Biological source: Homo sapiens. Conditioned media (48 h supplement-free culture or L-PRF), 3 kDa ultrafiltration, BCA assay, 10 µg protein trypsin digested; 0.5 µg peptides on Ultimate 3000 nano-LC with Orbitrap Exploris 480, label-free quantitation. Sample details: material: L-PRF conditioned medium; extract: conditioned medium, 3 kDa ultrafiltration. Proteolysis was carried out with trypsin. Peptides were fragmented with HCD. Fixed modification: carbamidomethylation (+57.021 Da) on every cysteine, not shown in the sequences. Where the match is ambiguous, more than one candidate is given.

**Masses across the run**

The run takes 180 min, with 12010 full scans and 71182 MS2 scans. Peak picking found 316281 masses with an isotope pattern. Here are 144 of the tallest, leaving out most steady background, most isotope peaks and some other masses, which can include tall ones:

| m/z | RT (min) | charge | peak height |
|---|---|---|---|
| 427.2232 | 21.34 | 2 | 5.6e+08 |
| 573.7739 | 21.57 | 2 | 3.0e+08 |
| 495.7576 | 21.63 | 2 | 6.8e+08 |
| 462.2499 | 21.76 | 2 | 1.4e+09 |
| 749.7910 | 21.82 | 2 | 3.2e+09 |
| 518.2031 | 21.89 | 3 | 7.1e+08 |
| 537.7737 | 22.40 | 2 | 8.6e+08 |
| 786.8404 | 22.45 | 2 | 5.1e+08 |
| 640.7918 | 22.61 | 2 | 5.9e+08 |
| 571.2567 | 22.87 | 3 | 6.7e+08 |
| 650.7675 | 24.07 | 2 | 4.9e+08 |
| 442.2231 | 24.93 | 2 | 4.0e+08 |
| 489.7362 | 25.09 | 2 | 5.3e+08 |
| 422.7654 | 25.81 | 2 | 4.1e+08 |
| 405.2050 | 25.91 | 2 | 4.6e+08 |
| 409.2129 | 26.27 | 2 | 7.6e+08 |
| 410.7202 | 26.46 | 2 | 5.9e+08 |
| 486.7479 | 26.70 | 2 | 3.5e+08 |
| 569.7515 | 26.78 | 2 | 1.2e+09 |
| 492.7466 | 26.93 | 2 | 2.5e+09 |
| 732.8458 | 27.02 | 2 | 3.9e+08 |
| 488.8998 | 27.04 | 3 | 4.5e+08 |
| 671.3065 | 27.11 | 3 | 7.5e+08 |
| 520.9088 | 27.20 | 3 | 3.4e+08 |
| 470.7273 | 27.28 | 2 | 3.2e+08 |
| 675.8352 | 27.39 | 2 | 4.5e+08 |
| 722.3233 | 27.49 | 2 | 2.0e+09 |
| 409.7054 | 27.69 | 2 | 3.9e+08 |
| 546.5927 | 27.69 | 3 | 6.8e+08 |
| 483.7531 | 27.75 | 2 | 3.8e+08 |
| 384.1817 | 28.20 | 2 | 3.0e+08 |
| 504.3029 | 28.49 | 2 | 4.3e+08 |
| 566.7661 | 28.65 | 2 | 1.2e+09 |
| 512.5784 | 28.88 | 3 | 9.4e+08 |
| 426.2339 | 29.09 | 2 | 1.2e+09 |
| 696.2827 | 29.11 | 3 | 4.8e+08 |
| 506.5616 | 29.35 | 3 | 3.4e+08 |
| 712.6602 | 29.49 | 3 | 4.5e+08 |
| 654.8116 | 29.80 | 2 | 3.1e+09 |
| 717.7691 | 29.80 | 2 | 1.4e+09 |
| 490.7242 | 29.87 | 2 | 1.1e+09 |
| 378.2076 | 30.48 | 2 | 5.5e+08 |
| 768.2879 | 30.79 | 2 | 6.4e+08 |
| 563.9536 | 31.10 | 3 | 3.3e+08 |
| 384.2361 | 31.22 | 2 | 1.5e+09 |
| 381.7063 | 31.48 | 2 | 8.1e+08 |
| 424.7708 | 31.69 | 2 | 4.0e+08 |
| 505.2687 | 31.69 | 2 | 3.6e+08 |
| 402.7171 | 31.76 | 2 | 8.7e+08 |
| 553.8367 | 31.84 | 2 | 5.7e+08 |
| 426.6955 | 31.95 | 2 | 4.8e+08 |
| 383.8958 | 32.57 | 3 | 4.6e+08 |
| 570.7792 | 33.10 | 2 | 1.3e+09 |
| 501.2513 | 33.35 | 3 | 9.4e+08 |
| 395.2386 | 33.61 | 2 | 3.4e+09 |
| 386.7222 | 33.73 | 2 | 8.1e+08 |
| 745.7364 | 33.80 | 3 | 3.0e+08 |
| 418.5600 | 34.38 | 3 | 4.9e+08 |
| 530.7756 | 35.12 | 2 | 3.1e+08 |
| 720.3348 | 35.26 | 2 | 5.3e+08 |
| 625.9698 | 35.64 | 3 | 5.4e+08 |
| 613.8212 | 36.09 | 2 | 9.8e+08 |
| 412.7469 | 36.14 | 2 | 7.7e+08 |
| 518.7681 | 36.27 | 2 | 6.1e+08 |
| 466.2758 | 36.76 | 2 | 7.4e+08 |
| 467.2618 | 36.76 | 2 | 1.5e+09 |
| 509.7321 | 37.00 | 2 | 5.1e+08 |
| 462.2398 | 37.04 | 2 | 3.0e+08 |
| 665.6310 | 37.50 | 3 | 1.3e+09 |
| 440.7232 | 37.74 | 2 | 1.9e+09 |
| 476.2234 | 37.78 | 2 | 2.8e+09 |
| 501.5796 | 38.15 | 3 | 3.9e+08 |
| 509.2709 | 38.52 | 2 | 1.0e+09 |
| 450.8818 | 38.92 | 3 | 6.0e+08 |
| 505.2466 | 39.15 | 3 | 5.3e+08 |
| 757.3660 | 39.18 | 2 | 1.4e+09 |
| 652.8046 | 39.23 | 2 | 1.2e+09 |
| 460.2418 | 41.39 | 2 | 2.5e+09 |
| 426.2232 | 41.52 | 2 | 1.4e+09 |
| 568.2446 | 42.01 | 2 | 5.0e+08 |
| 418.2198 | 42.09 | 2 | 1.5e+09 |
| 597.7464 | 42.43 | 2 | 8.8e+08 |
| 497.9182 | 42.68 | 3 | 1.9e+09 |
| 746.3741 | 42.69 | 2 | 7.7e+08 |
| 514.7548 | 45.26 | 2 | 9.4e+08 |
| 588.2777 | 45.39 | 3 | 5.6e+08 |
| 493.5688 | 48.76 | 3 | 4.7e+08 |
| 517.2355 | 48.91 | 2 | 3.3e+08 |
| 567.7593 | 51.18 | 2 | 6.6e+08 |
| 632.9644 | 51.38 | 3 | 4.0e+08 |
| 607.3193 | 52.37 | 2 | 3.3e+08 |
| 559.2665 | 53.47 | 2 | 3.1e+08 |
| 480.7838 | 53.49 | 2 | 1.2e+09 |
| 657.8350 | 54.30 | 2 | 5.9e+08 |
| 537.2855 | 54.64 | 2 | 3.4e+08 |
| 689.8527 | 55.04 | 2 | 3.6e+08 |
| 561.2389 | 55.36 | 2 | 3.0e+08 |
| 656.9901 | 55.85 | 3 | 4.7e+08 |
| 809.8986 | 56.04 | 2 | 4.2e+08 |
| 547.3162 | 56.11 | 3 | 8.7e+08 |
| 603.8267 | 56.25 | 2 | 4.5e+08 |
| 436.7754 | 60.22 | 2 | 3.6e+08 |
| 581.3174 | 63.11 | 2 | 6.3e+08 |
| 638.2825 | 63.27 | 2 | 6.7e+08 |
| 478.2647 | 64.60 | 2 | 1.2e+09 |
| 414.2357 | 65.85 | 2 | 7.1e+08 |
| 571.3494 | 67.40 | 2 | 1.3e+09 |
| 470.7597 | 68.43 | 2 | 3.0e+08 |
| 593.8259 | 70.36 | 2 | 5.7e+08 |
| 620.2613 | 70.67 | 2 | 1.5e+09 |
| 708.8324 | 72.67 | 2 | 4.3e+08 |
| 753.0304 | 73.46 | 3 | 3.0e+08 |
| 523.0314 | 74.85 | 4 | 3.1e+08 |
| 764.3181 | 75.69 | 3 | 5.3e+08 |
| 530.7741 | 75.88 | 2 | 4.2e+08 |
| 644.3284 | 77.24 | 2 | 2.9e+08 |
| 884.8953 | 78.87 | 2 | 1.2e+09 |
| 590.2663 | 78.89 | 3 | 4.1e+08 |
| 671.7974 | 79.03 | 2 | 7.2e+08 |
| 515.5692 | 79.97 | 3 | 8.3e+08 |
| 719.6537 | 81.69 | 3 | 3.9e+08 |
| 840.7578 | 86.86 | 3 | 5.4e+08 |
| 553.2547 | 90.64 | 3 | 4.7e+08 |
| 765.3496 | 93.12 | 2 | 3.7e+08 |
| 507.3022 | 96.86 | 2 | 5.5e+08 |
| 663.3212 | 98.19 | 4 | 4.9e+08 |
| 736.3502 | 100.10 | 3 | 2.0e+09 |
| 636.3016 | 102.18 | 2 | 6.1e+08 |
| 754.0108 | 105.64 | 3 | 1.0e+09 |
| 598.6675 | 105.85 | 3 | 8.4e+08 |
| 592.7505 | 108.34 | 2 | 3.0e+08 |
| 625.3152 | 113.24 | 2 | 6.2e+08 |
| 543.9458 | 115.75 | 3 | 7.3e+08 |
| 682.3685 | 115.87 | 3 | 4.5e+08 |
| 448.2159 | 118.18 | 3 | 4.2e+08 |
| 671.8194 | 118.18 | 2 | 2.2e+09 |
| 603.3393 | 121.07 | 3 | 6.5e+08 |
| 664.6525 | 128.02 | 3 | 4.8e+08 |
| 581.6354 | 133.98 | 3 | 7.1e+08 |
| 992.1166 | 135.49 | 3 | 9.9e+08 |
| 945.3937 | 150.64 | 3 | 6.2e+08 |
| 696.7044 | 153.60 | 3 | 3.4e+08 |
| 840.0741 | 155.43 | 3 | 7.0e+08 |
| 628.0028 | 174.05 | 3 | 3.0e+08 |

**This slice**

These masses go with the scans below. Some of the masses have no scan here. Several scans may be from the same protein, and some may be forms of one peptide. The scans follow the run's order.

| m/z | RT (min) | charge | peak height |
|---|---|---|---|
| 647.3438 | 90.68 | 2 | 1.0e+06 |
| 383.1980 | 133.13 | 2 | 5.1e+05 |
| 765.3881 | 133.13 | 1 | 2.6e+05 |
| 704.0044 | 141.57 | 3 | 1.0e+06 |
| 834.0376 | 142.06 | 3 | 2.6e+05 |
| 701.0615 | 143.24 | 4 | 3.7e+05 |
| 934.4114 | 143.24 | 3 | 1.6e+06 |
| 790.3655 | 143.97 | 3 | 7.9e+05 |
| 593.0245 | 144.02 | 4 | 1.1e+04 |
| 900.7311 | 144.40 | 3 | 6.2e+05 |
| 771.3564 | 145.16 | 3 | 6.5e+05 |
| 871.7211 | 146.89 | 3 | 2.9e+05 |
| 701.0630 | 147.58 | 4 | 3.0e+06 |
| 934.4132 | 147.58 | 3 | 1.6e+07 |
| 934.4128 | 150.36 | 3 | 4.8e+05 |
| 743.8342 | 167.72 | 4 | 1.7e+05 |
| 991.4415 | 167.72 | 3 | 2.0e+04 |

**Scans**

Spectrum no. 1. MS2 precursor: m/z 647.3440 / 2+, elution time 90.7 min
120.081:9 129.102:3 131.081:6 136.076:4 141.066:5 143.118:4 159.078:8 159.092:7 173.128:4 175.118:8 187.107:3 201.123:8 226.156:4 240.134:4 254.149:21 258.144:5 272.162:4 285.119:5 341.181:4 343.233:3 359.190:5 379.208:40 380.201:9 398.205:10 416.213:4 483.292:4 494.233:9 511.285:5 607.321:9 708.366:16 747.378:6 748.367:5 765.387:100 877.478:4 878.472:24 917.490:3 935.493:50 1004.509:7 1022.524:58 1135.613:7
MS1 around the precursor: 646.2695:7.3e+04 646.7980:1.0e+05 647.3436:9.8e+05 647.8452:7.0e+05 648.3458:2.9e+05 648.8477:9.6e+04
Best match: GTLSGIGTLDGFR
Estimated probability: 99%
Fragment matches: 765.387 y7; 1022.524 y10; 935.493 y9; 379.208 y3; 878.472 y8; 254.149 b3-18; 708.366 y6; 398.205 b5-18; 607.321 y5; 494.233 y4; 120.081 imm(F); 175.118 y1; 201.123 int LS; 159.078 b2; 1135.613 y11; 1004.509 y10-18; 747.378 y7-18; 131.081 a2; 258.144 int LSG; 141.066 b2-18; 511.285 b6-18; 359.190 b4; 748.367 y7-17; 341.181 b4-18; 240.134 int LSG-18; 272.162 b3; 416.213 b5; 173.128 int LS-28; 917.490 y9-18

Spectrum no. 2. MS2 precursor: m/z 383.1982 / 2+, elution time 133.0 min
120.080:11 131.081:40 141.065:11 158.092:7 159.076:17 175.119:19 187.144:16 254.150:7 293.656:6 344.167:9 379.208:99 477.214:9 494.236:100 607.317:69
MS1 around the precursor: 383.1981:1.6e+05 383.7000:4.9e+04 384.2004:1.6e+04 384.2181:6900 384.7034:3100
Against scan 1, the neutral mass is about 528.29 Da lighter. Recurring here: that scan's b2, y1, y3, y4 and y5.
Best match: GTLDGFR
Estimated probability: 98%
Fragment matches: 494.236 y4; 379.208 y3; 607.317 y5; 131.081 a2; 175.119 y1; 159.076 b2; 120.080 imm(F); 141.065 b2-18; 254.150 b3-18; 158.092 y1-17

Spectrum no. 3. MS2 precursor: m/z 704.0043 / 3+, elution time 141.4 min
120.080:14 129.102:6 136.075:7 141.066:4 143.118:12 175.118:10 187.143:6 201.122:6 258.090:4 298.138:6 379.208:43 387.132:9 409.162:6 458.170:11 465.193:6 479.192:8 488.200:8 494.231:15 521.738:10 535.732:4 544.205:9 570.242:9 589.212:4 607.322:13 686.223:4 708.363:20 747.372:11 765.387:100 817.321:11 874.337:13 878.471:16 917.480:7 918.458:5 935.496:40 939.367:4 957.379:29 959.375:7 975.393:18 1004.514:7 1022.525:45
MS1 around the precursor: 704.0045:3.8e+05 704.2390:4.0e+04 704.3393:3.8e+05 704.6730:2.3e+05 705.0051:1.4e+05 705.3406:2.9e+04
Against scan 1, this peptide measures about 816.32 Da heavier. The peaks in common include that scan's y3, y4, y5, y6, y7, y8, y9 and y10. Shifted by that mass: that scan's b2 to 975.393 (b9 here).
Best match: CPEAMDLGTLSGIGTLDGFR
Estimated probability: 99%
Fragment matches: 765.387 y7; 1022.525 y10; 379.208 y3; 935.496 y9; 957.379 b9-18; 708.363 y6; 975.393 b9; 878.471 y8; 494.231 y4; 120.080 imm(F); 874.337 b8; 607.322 y5; 458.170 b4; 817.321 b7; 747.372 y7-18; 175.118 y1; 544.205 int PEAMD; 387.132 b3; 917.480 y9-18; 1004.514 y10-18; 201.122 int LS; 298.138 int PEA; 918.458 y9-17; 589.212 b5; 686.223 b6-18; 258.090 b2

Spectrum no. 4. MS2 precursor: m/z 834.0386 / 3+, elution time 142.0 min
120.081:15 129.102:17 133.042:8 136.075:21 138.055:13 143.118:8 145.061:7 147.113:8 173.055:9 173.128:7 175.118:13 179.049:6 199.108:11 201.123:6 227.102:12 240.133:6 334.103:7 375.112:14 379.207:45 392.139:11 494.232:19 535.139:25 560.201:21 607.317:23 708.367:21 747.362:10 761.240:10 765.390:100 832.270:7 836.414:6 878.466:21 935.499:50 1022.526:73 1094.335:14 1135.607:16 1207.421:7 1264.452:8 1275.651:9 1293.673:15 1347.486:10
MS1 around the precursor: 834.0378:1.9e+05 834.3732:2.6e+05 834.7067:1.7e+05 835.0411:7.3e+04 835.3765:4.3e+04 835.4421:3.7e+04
Relative to scan 3, the neutral mass is about 390.10 Da heavier. Recurring here: scan 3's y3, y4, y5, y6, y7, y8, y9 and y10. Moved by the same mass: scan 3's b7 to 1207.421 (b11 here), b8 to 1264.452 (b12 here).
Best match: DGSDCPEAM[Oxidation]DLGTLSGIGTLDGFR
Estimated probability: 99%
Fragment matches: 765.390 y7; 1022.526 y10; 935.499 y9; 379.207 y3; 535.139 b5; 607.317 y5; 708.367 y6; 560.201 int PEAM[Oxidation]D; 878.466 y8; 494.232 y4; 1135.607 y11; 120.081 imm(F); 1293.673 y13; 1094.335 b10; 375.112 b4; 175.118 y1; 227.102 int PE; 199.108 int PE-28; 761.240 b7; 1347.486 b13-18; 1275.651 y13-18; 173.055 b2; 1264.452 b12; 133.042 imm(C(cam)); 173.128 int LS-28; 145.061 a2; 832.270 b8; 1207.421 b11; 334.103 int AM[Oxidation]D; 201.123 int LS

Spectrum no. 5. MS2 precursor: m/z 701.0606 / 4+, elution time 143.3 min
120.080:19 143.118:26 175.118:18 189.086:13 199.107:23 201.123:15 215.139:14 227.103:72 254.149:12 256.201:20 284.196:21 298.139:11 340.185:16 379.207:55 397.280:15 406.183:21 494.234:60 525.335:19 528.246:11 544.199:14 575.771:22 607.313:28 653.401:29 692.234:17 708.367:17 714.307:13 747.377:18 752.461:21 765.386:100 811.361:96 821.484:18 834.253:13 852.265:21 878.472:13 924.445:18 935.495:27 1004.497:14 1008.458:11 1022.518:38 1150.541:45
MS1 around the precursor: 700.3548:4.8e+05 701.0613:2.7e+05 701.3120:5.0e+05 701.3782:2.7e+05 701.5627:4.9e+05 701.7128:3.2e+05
Against scan 3, the neutral mass is about 691.22 Da heavier. The peaks in common include scan 3's y3, y4, y5, y6, y7, y8, y9 and y10.
Best match: TSEDGSDCPEAMDLGTLSGIGTLDGFR
Estimated probability: 90%
Fragment matches: 765.386 y7; 227.103 int PE; 494.234 y4; 379.207 y3; 1022.518 y10; 607.313 y5; 935.495 y9; 199.107 int PE-28; 852.265 b8; 120.080 imm(F); 175.118 y1; 747.377 y7-18; 708.367 y6; 692.234 b7; 201.123 int LS; 215.139 int TL; 189.086 b2; 834.253 b8-18; 878.472 y8; 298.139 int PEA

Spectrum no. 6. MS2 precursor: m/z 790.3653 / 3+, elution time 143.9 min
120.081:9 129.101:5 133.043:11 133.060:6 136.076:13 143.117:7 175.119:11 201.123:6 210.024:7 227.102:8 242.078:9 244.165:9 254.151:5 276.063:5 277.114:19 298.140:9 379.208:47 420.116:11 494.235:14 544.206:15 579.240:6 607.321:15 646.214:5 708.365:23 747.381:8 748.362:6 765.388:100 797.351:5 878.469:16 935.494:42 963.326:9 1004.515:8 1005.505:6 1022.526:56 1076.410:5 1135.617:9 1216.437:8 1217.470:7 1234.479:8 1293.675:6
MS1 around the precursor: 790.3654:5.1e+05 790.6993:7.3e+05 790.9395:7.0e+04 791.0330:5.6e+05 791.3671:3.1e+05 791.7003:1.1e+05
Against scan 3, the neutral mass is about 259.08 Da heavier. Shared peaks include scan 3's y3, y4, y5, y6, y7, y8, y9 and y10. Moved by the same mass: scan 3's b3 to 646.214 (b6 here), b7 to 1076.410 (b10 here), b9 to 1234.479 (b12 here).
Best match: GSDCPEAMDLGTLSGIGTLDGFR
Estimated probability: 99%
Fragment matches: 765.388 y7; 1022.526 y10; 379.208 y3; 935.494 y9; 708.365 y6; 878.469 y8; 544.206 int PEAMD; 607.321 y5; 494.235 y4; 175.119 y1; 133.043 imm(C(cam)); 420.116 b4; 298.140 int PEA; 963.326 b9; 120.081 imm(F); 242.078 b3-18; 1135.617 y11; 1004.515 y10-18; 227.102 int PE; 747.381 y7-18; 1234.479 b12; 201.123 int LS; 748.362 y7-17; 1005.505 y10-17; 1293.675 y13; 276.063 int DC; 1076.410 b10; 646.214 b6

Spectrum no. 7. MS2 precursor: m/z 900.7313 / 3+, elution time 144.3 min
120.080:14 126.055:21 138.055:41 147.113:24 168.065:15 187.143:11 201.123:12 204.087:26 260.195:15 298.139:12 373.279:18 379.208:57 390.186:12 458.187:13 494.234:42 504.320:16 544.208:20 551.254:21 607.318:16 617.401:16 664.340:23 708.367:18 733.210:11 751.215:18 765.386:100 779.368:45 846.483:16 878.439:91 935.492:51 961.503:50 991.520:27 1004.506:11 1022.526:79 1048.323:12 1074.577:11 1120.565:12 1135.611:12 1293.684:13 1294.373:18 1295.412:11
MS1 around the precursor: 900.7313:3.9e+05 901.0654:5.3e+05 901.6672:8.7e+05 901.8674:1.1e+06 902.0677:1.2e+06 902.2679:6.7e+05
Relative to scan 5, this peptide measures about 101.04 Da lighter. Shared peaks include scan 5's y3, y4, y5, y6, y7, y9 and y10. Moved by the same mass: that scan's b8 to 751.215 (b7 here).
Best match: SEDGSDCPEAMDLGTLSGIGTLDGFR
Estimated probability: 90%
Fragment matches: 765.386 y7; 1022.526 y10; 379.208 y3; 935.492 y9; 494.234 y4; 544.208 int PEAMD; 708.367 y6; 751.215 b7; 607.318 y5; 120.080 imm(F); 1293.684 y13; 1135.611 y11; 201.123 int LS; 298.139 int PEA; 733.210 b7-18; 1004.506 y10-18

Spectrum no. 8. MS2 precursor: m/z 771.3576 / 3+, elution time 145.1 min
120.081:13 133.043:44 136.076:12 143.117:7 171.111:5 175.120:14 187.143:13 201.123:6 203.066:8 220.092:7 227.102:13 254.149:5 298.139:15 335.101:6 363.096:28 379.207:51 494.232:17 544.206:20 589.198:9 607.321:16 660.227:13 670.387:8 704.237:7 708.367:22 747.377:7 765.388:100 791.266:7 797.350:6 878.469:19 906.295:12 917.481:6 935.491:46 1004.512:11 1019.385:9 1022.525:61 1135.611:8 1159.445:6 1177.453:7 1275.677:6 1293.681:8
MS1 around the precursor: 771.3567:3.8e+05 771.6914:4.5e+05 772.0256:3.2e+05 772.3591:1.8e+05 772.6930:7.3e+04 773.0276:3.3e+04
Relative to scan 6, this peptide measures about 57.02 Da lighter. Shared peaks include that scan's y5, y6, y7, y8, y9, y10, y11 and y13. Moved by the same mass: that scan's b4 to 363.096 (b3 here), b6 to 589.198 (b5 here), b9 to 906.295 (b8 here), b10 to 1019.385 (b9 here), b12 to 1177.453 (b11 here).
Best match: SDCPEAMDLGTLSGIGTLDGFR
Estimated probability: 99%
Fragment matches: 765.388 y7; 1022.525 y10; 379.207 y3; 935.491 y9; 133.043 imm(C(cam)); 363.096 b3; 708.367 y6; 544.206 int PEAMD; 878.469 y8; 494.232 y4; 607.321 y5; 298.139 int PEA; 175.120 y1; 227.102 int PE; 120.081 imm(F); 660.227 b6; 906.295 b8; 1004.512 y10-18; 589.198 b5; 1019.385 b9; 1135.611 y11; 1293.681 y13; 203.066 b2; 143.117 int LG-28; 747.377 y7-18; 1177.453 b11; 791.266 b7; 1159.445 b11-18; 1275.677 y13-18; 201.123 int LS; 335.101 a3; 917.481 y9-18; 171.111 int LG

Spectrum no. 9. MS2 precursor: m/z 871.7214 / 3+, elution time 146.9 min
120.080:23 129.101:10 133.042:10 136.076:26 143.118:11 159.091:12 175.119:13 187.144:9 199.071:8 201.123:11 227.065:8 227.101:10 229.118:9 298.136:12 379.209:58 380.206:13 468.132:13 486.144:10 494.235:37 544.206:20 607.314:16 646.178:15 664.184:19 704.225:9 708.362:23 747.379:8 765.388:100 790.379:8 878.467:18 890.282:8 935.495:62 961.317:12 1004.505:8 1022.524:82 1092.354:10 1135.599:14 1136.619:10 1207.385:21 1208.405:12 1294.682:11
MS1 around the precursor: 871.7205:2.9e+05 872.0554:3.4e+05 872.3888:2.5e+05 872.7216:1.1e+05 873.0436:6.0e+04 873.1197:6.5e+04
Against scan 7, the neutral mass is about 87.03 Da lighter. Recurring here: scan 7's y3, y4, y5, y6, y7, y9, y10 and y11. Shifted by that mass: scan 7's b7 to 664.184 (b6 here).
Best match: EDGSDCPEAMDLGTLSGIGTLDGFR
Estimated probability: 99%
Fragment matches: 765.388 y7; 1022.524 y10; 935.495 y9; 379.209 y3; 494.235 y4; 708.362 y6; 120.080 imm(F); 1207.385 b11; 544.206 int PEAMD; 664.184 b6; 878.467 y8; 607.314 y5; 646.178 b6-18; 1135.599 y11; 175.119 y1; 298.136 int PEA; 961.317 b9; 201.123 int LS; 486.144 b5-18; 133.042 imm(C(cam)); 227.101 int PE; 1092.354 b10; 229.118 int DL; 747.379 y7-18; 1004.505 y10-18; 227.065 b2-18; 890.282 b8

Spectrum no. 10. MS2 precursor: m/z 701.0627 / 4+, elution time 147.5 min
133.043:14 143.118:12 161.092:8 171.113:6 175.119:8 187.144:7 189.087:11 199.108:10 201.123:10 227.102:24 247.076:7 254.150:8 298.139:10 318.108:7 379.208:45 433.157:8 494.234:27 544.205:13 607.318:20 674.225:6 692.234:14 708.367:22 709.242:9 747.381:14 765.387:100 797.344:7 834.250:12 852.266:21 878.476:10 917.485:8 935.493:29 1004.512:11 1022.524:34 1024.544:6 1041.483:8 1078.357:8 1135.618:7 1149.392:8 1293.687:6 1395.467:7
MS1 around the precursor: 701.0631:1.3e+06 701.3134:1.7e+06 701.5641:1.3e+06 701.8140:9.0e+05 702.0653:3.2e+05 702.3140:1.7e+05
The same precursor as scan 5, but 4 min later. Recurring here: scan 5's y3, y4, y5, y6, y7, y8, y9 and y10.
Best match: TSEDGSDCPEAMDLGTLSGIGTLDGFR
Estimated probability: 99%
Fragment matches: 765.387 y7; 379.208 y3; 1022.524 y10; 935.493 y9; 494.234 y4; 227.102 int PE; 708.367 y6; 852.266 b8; 607.318 y5; 747.381 y7-18; 692.234 b7; 133.043 imm(C(cam)); 544.205 int PEAMD; 834.250 b8-18; 143.118 int LG-28; 189.087 b2; 1004.512 y10-18; 878.476 y8; 298.139 int PEA; 199.108 int PE-28; 201.123 int LS; 175.119 y1; 1149.392 b11; 1078.357 b10; 161.092 a2; 917.485 y9-18; 433.157 b4; 1135.618 y11; 1395.467 b13; 247.076 int MD; 674.225 b7-18; 1293.687 y13; 171.113 int LG

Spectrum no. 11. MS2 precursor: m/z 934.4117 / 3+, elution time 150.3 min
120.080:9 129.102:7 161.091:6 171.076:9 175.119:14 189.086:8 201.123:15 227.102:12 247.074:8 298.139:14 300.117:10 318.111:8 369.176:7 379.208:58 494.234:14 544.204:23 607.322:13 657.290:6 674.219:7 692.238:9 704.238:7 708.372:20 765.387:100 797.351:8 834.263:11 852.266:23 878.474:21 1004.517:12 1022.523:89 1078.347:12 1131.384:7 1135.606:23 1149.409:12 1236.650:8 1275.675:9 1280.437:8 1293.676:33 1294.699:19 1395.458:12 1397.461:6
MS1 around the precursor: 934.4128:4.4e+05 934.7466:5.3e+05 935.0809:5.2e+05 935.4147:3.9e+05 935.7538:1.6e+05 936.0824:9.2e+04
The same neutral mass as scan 5, at another charge, but 7 min later. Shared peaks include scan 5's y1, y3, y4, y5, y6, y7, y8 and y10.
Best match: TSEDGSDCPEAMDLGTLSGIGTLDGFR
Estimated probability: 99%
Fragment matches: 765.387 y7; 1022.523 y10; 379.208 y3; 1293.676 y13; 1135.606 y11; 852.266 b8; 544.204 int PEAMD; 878.474 y8; 708.372 y6; 201.123 int LS; 298.139 int PEA; 175.119 y1; 494.234 y4; 607.322 y5; 1004.517 y10-18; 1395.458 b13; 1149.409 b11; 1078.347 b10; 227.102 int PE; 834.263 b8-18; 300.117 b3-18; 692.238 b7; 171.076 b2-18; 120.080 imm(F); 1275.675 y13-18; 1236.650 y12; 189.086 b2; 1280.437 b12; 247.074 int MD; 318.111 int AMD; 1131.384 b11-18; 674.219 b7-18; 657.290 int PEAMDL; 161.091 a2

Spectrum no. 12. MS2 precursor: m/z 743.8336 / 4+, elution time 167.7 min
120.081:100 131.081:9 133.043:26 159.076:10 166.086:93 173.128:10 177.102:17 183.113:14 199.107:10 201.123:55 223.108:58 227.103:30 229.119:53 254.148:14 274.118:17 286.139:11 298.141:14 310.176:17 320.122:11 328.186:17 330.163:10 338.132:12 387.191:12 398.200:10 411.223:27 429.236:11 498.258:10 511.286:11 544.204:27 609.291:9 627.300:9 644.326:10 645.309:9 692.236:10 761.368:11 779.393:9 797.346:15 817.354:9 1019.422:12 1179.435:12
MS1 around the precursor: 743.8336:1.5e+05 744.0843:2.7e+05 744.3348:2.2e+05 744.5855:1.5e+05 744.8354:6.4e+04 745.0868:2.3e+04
Best match: EVVTSEDGSDCPEAMDLGTLSGIGTLDGF
Estimated probability: 90%
Fragment matches: 120.081 imm(F); 166.086 y1; 223.108 y2; 201.123 a2; 229.119 b2; 227.103 int PE; 544.204 int PEAMD; 411.223 b4-18; 133.043 imm(C(cam)); 328.186 b3; 310.176 b3-18; 298.141 int PEA; 1179.435 b11; 1019.422 b10; 338.132 y3; 286.139 int DLG; 429.236 b4; 320.122 y3-18; 498.258 b5-18; 159.076 int GT; 199.107 int PE-28; 609.291 y6; 645.309 b6; 131.081 int GT-28; 779.393 y8; 817.354 b8; 627.300 b6-18

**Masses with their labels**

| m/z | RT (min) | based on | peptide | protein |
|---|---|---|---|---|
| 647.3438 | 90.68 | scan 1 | GTLSGIGTLDGFR | FGA |
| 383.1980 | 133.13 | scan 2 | GTLDGFR | FGA |
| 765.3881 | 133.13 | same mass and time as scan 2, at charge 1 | GTLDGFR | FGA |
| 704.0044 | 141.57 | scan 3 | CPEAMDLGTLSGIGTLDGFR | FGA |
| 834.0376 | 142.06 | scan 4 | DGSDCPEAM[Oxidation]DLGTLSGIGTLDGFR | FGA |
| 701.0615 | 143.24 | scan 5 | TSEDGSDCPEAMDLGTLSGIGTLDGFR | FGA |
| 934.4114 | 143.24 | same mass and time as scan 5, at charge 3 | TSEDGSDCPEAMDLGTLSGIGTLDGFR | FGA |
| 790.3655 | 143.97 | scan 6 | GSDCPEAMDLGTLSGIGTLDGFR | FGA |
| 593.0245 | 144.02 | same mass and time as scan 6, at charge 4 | GSDCPEAMDLGTLSGIGTLDGFR | FGA |
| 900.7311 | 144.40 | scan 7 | SEDGSDCPEAMDLGTLSGIGTLDGFR | FGA |
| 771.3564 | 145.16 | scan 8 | SDCPEAMDLGTLSGIGTLDGFR | FGA |
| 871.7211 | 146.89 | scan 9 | EDGSDCPEAMDLGTLSGIGTLDGFR | FGA |
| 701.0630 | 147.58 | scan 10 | TSEDGSDCPEAMDLGTLSGIGTLDGFR | FGA |
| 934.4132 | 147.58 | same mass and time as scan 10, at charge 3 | TSEDGSDCPEAMDLGTLSGIGTLDGFR | FGA |
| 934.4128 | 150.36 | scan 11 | TSEDGSDCPEAMDLGTLSGIGTLDGFR | FGA |
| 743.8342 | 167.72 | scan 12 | EVVTSEDGSDCPEAMDLGTLSGIGTLDGF | FGA |
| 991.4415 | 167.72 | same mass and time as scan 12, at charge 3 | EVVTSEDGSDCPEAMDLGTLSGIGTLDGF | FGA |

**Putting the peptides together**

- Scans 1, 2, 3, 4, 5, 6, 7, 8, 9, 10, 11 and 12: 10 peptides of Fibrinogen alpha chain (FGA, P02671). These scans cover residues 481-510 of its 866 residues.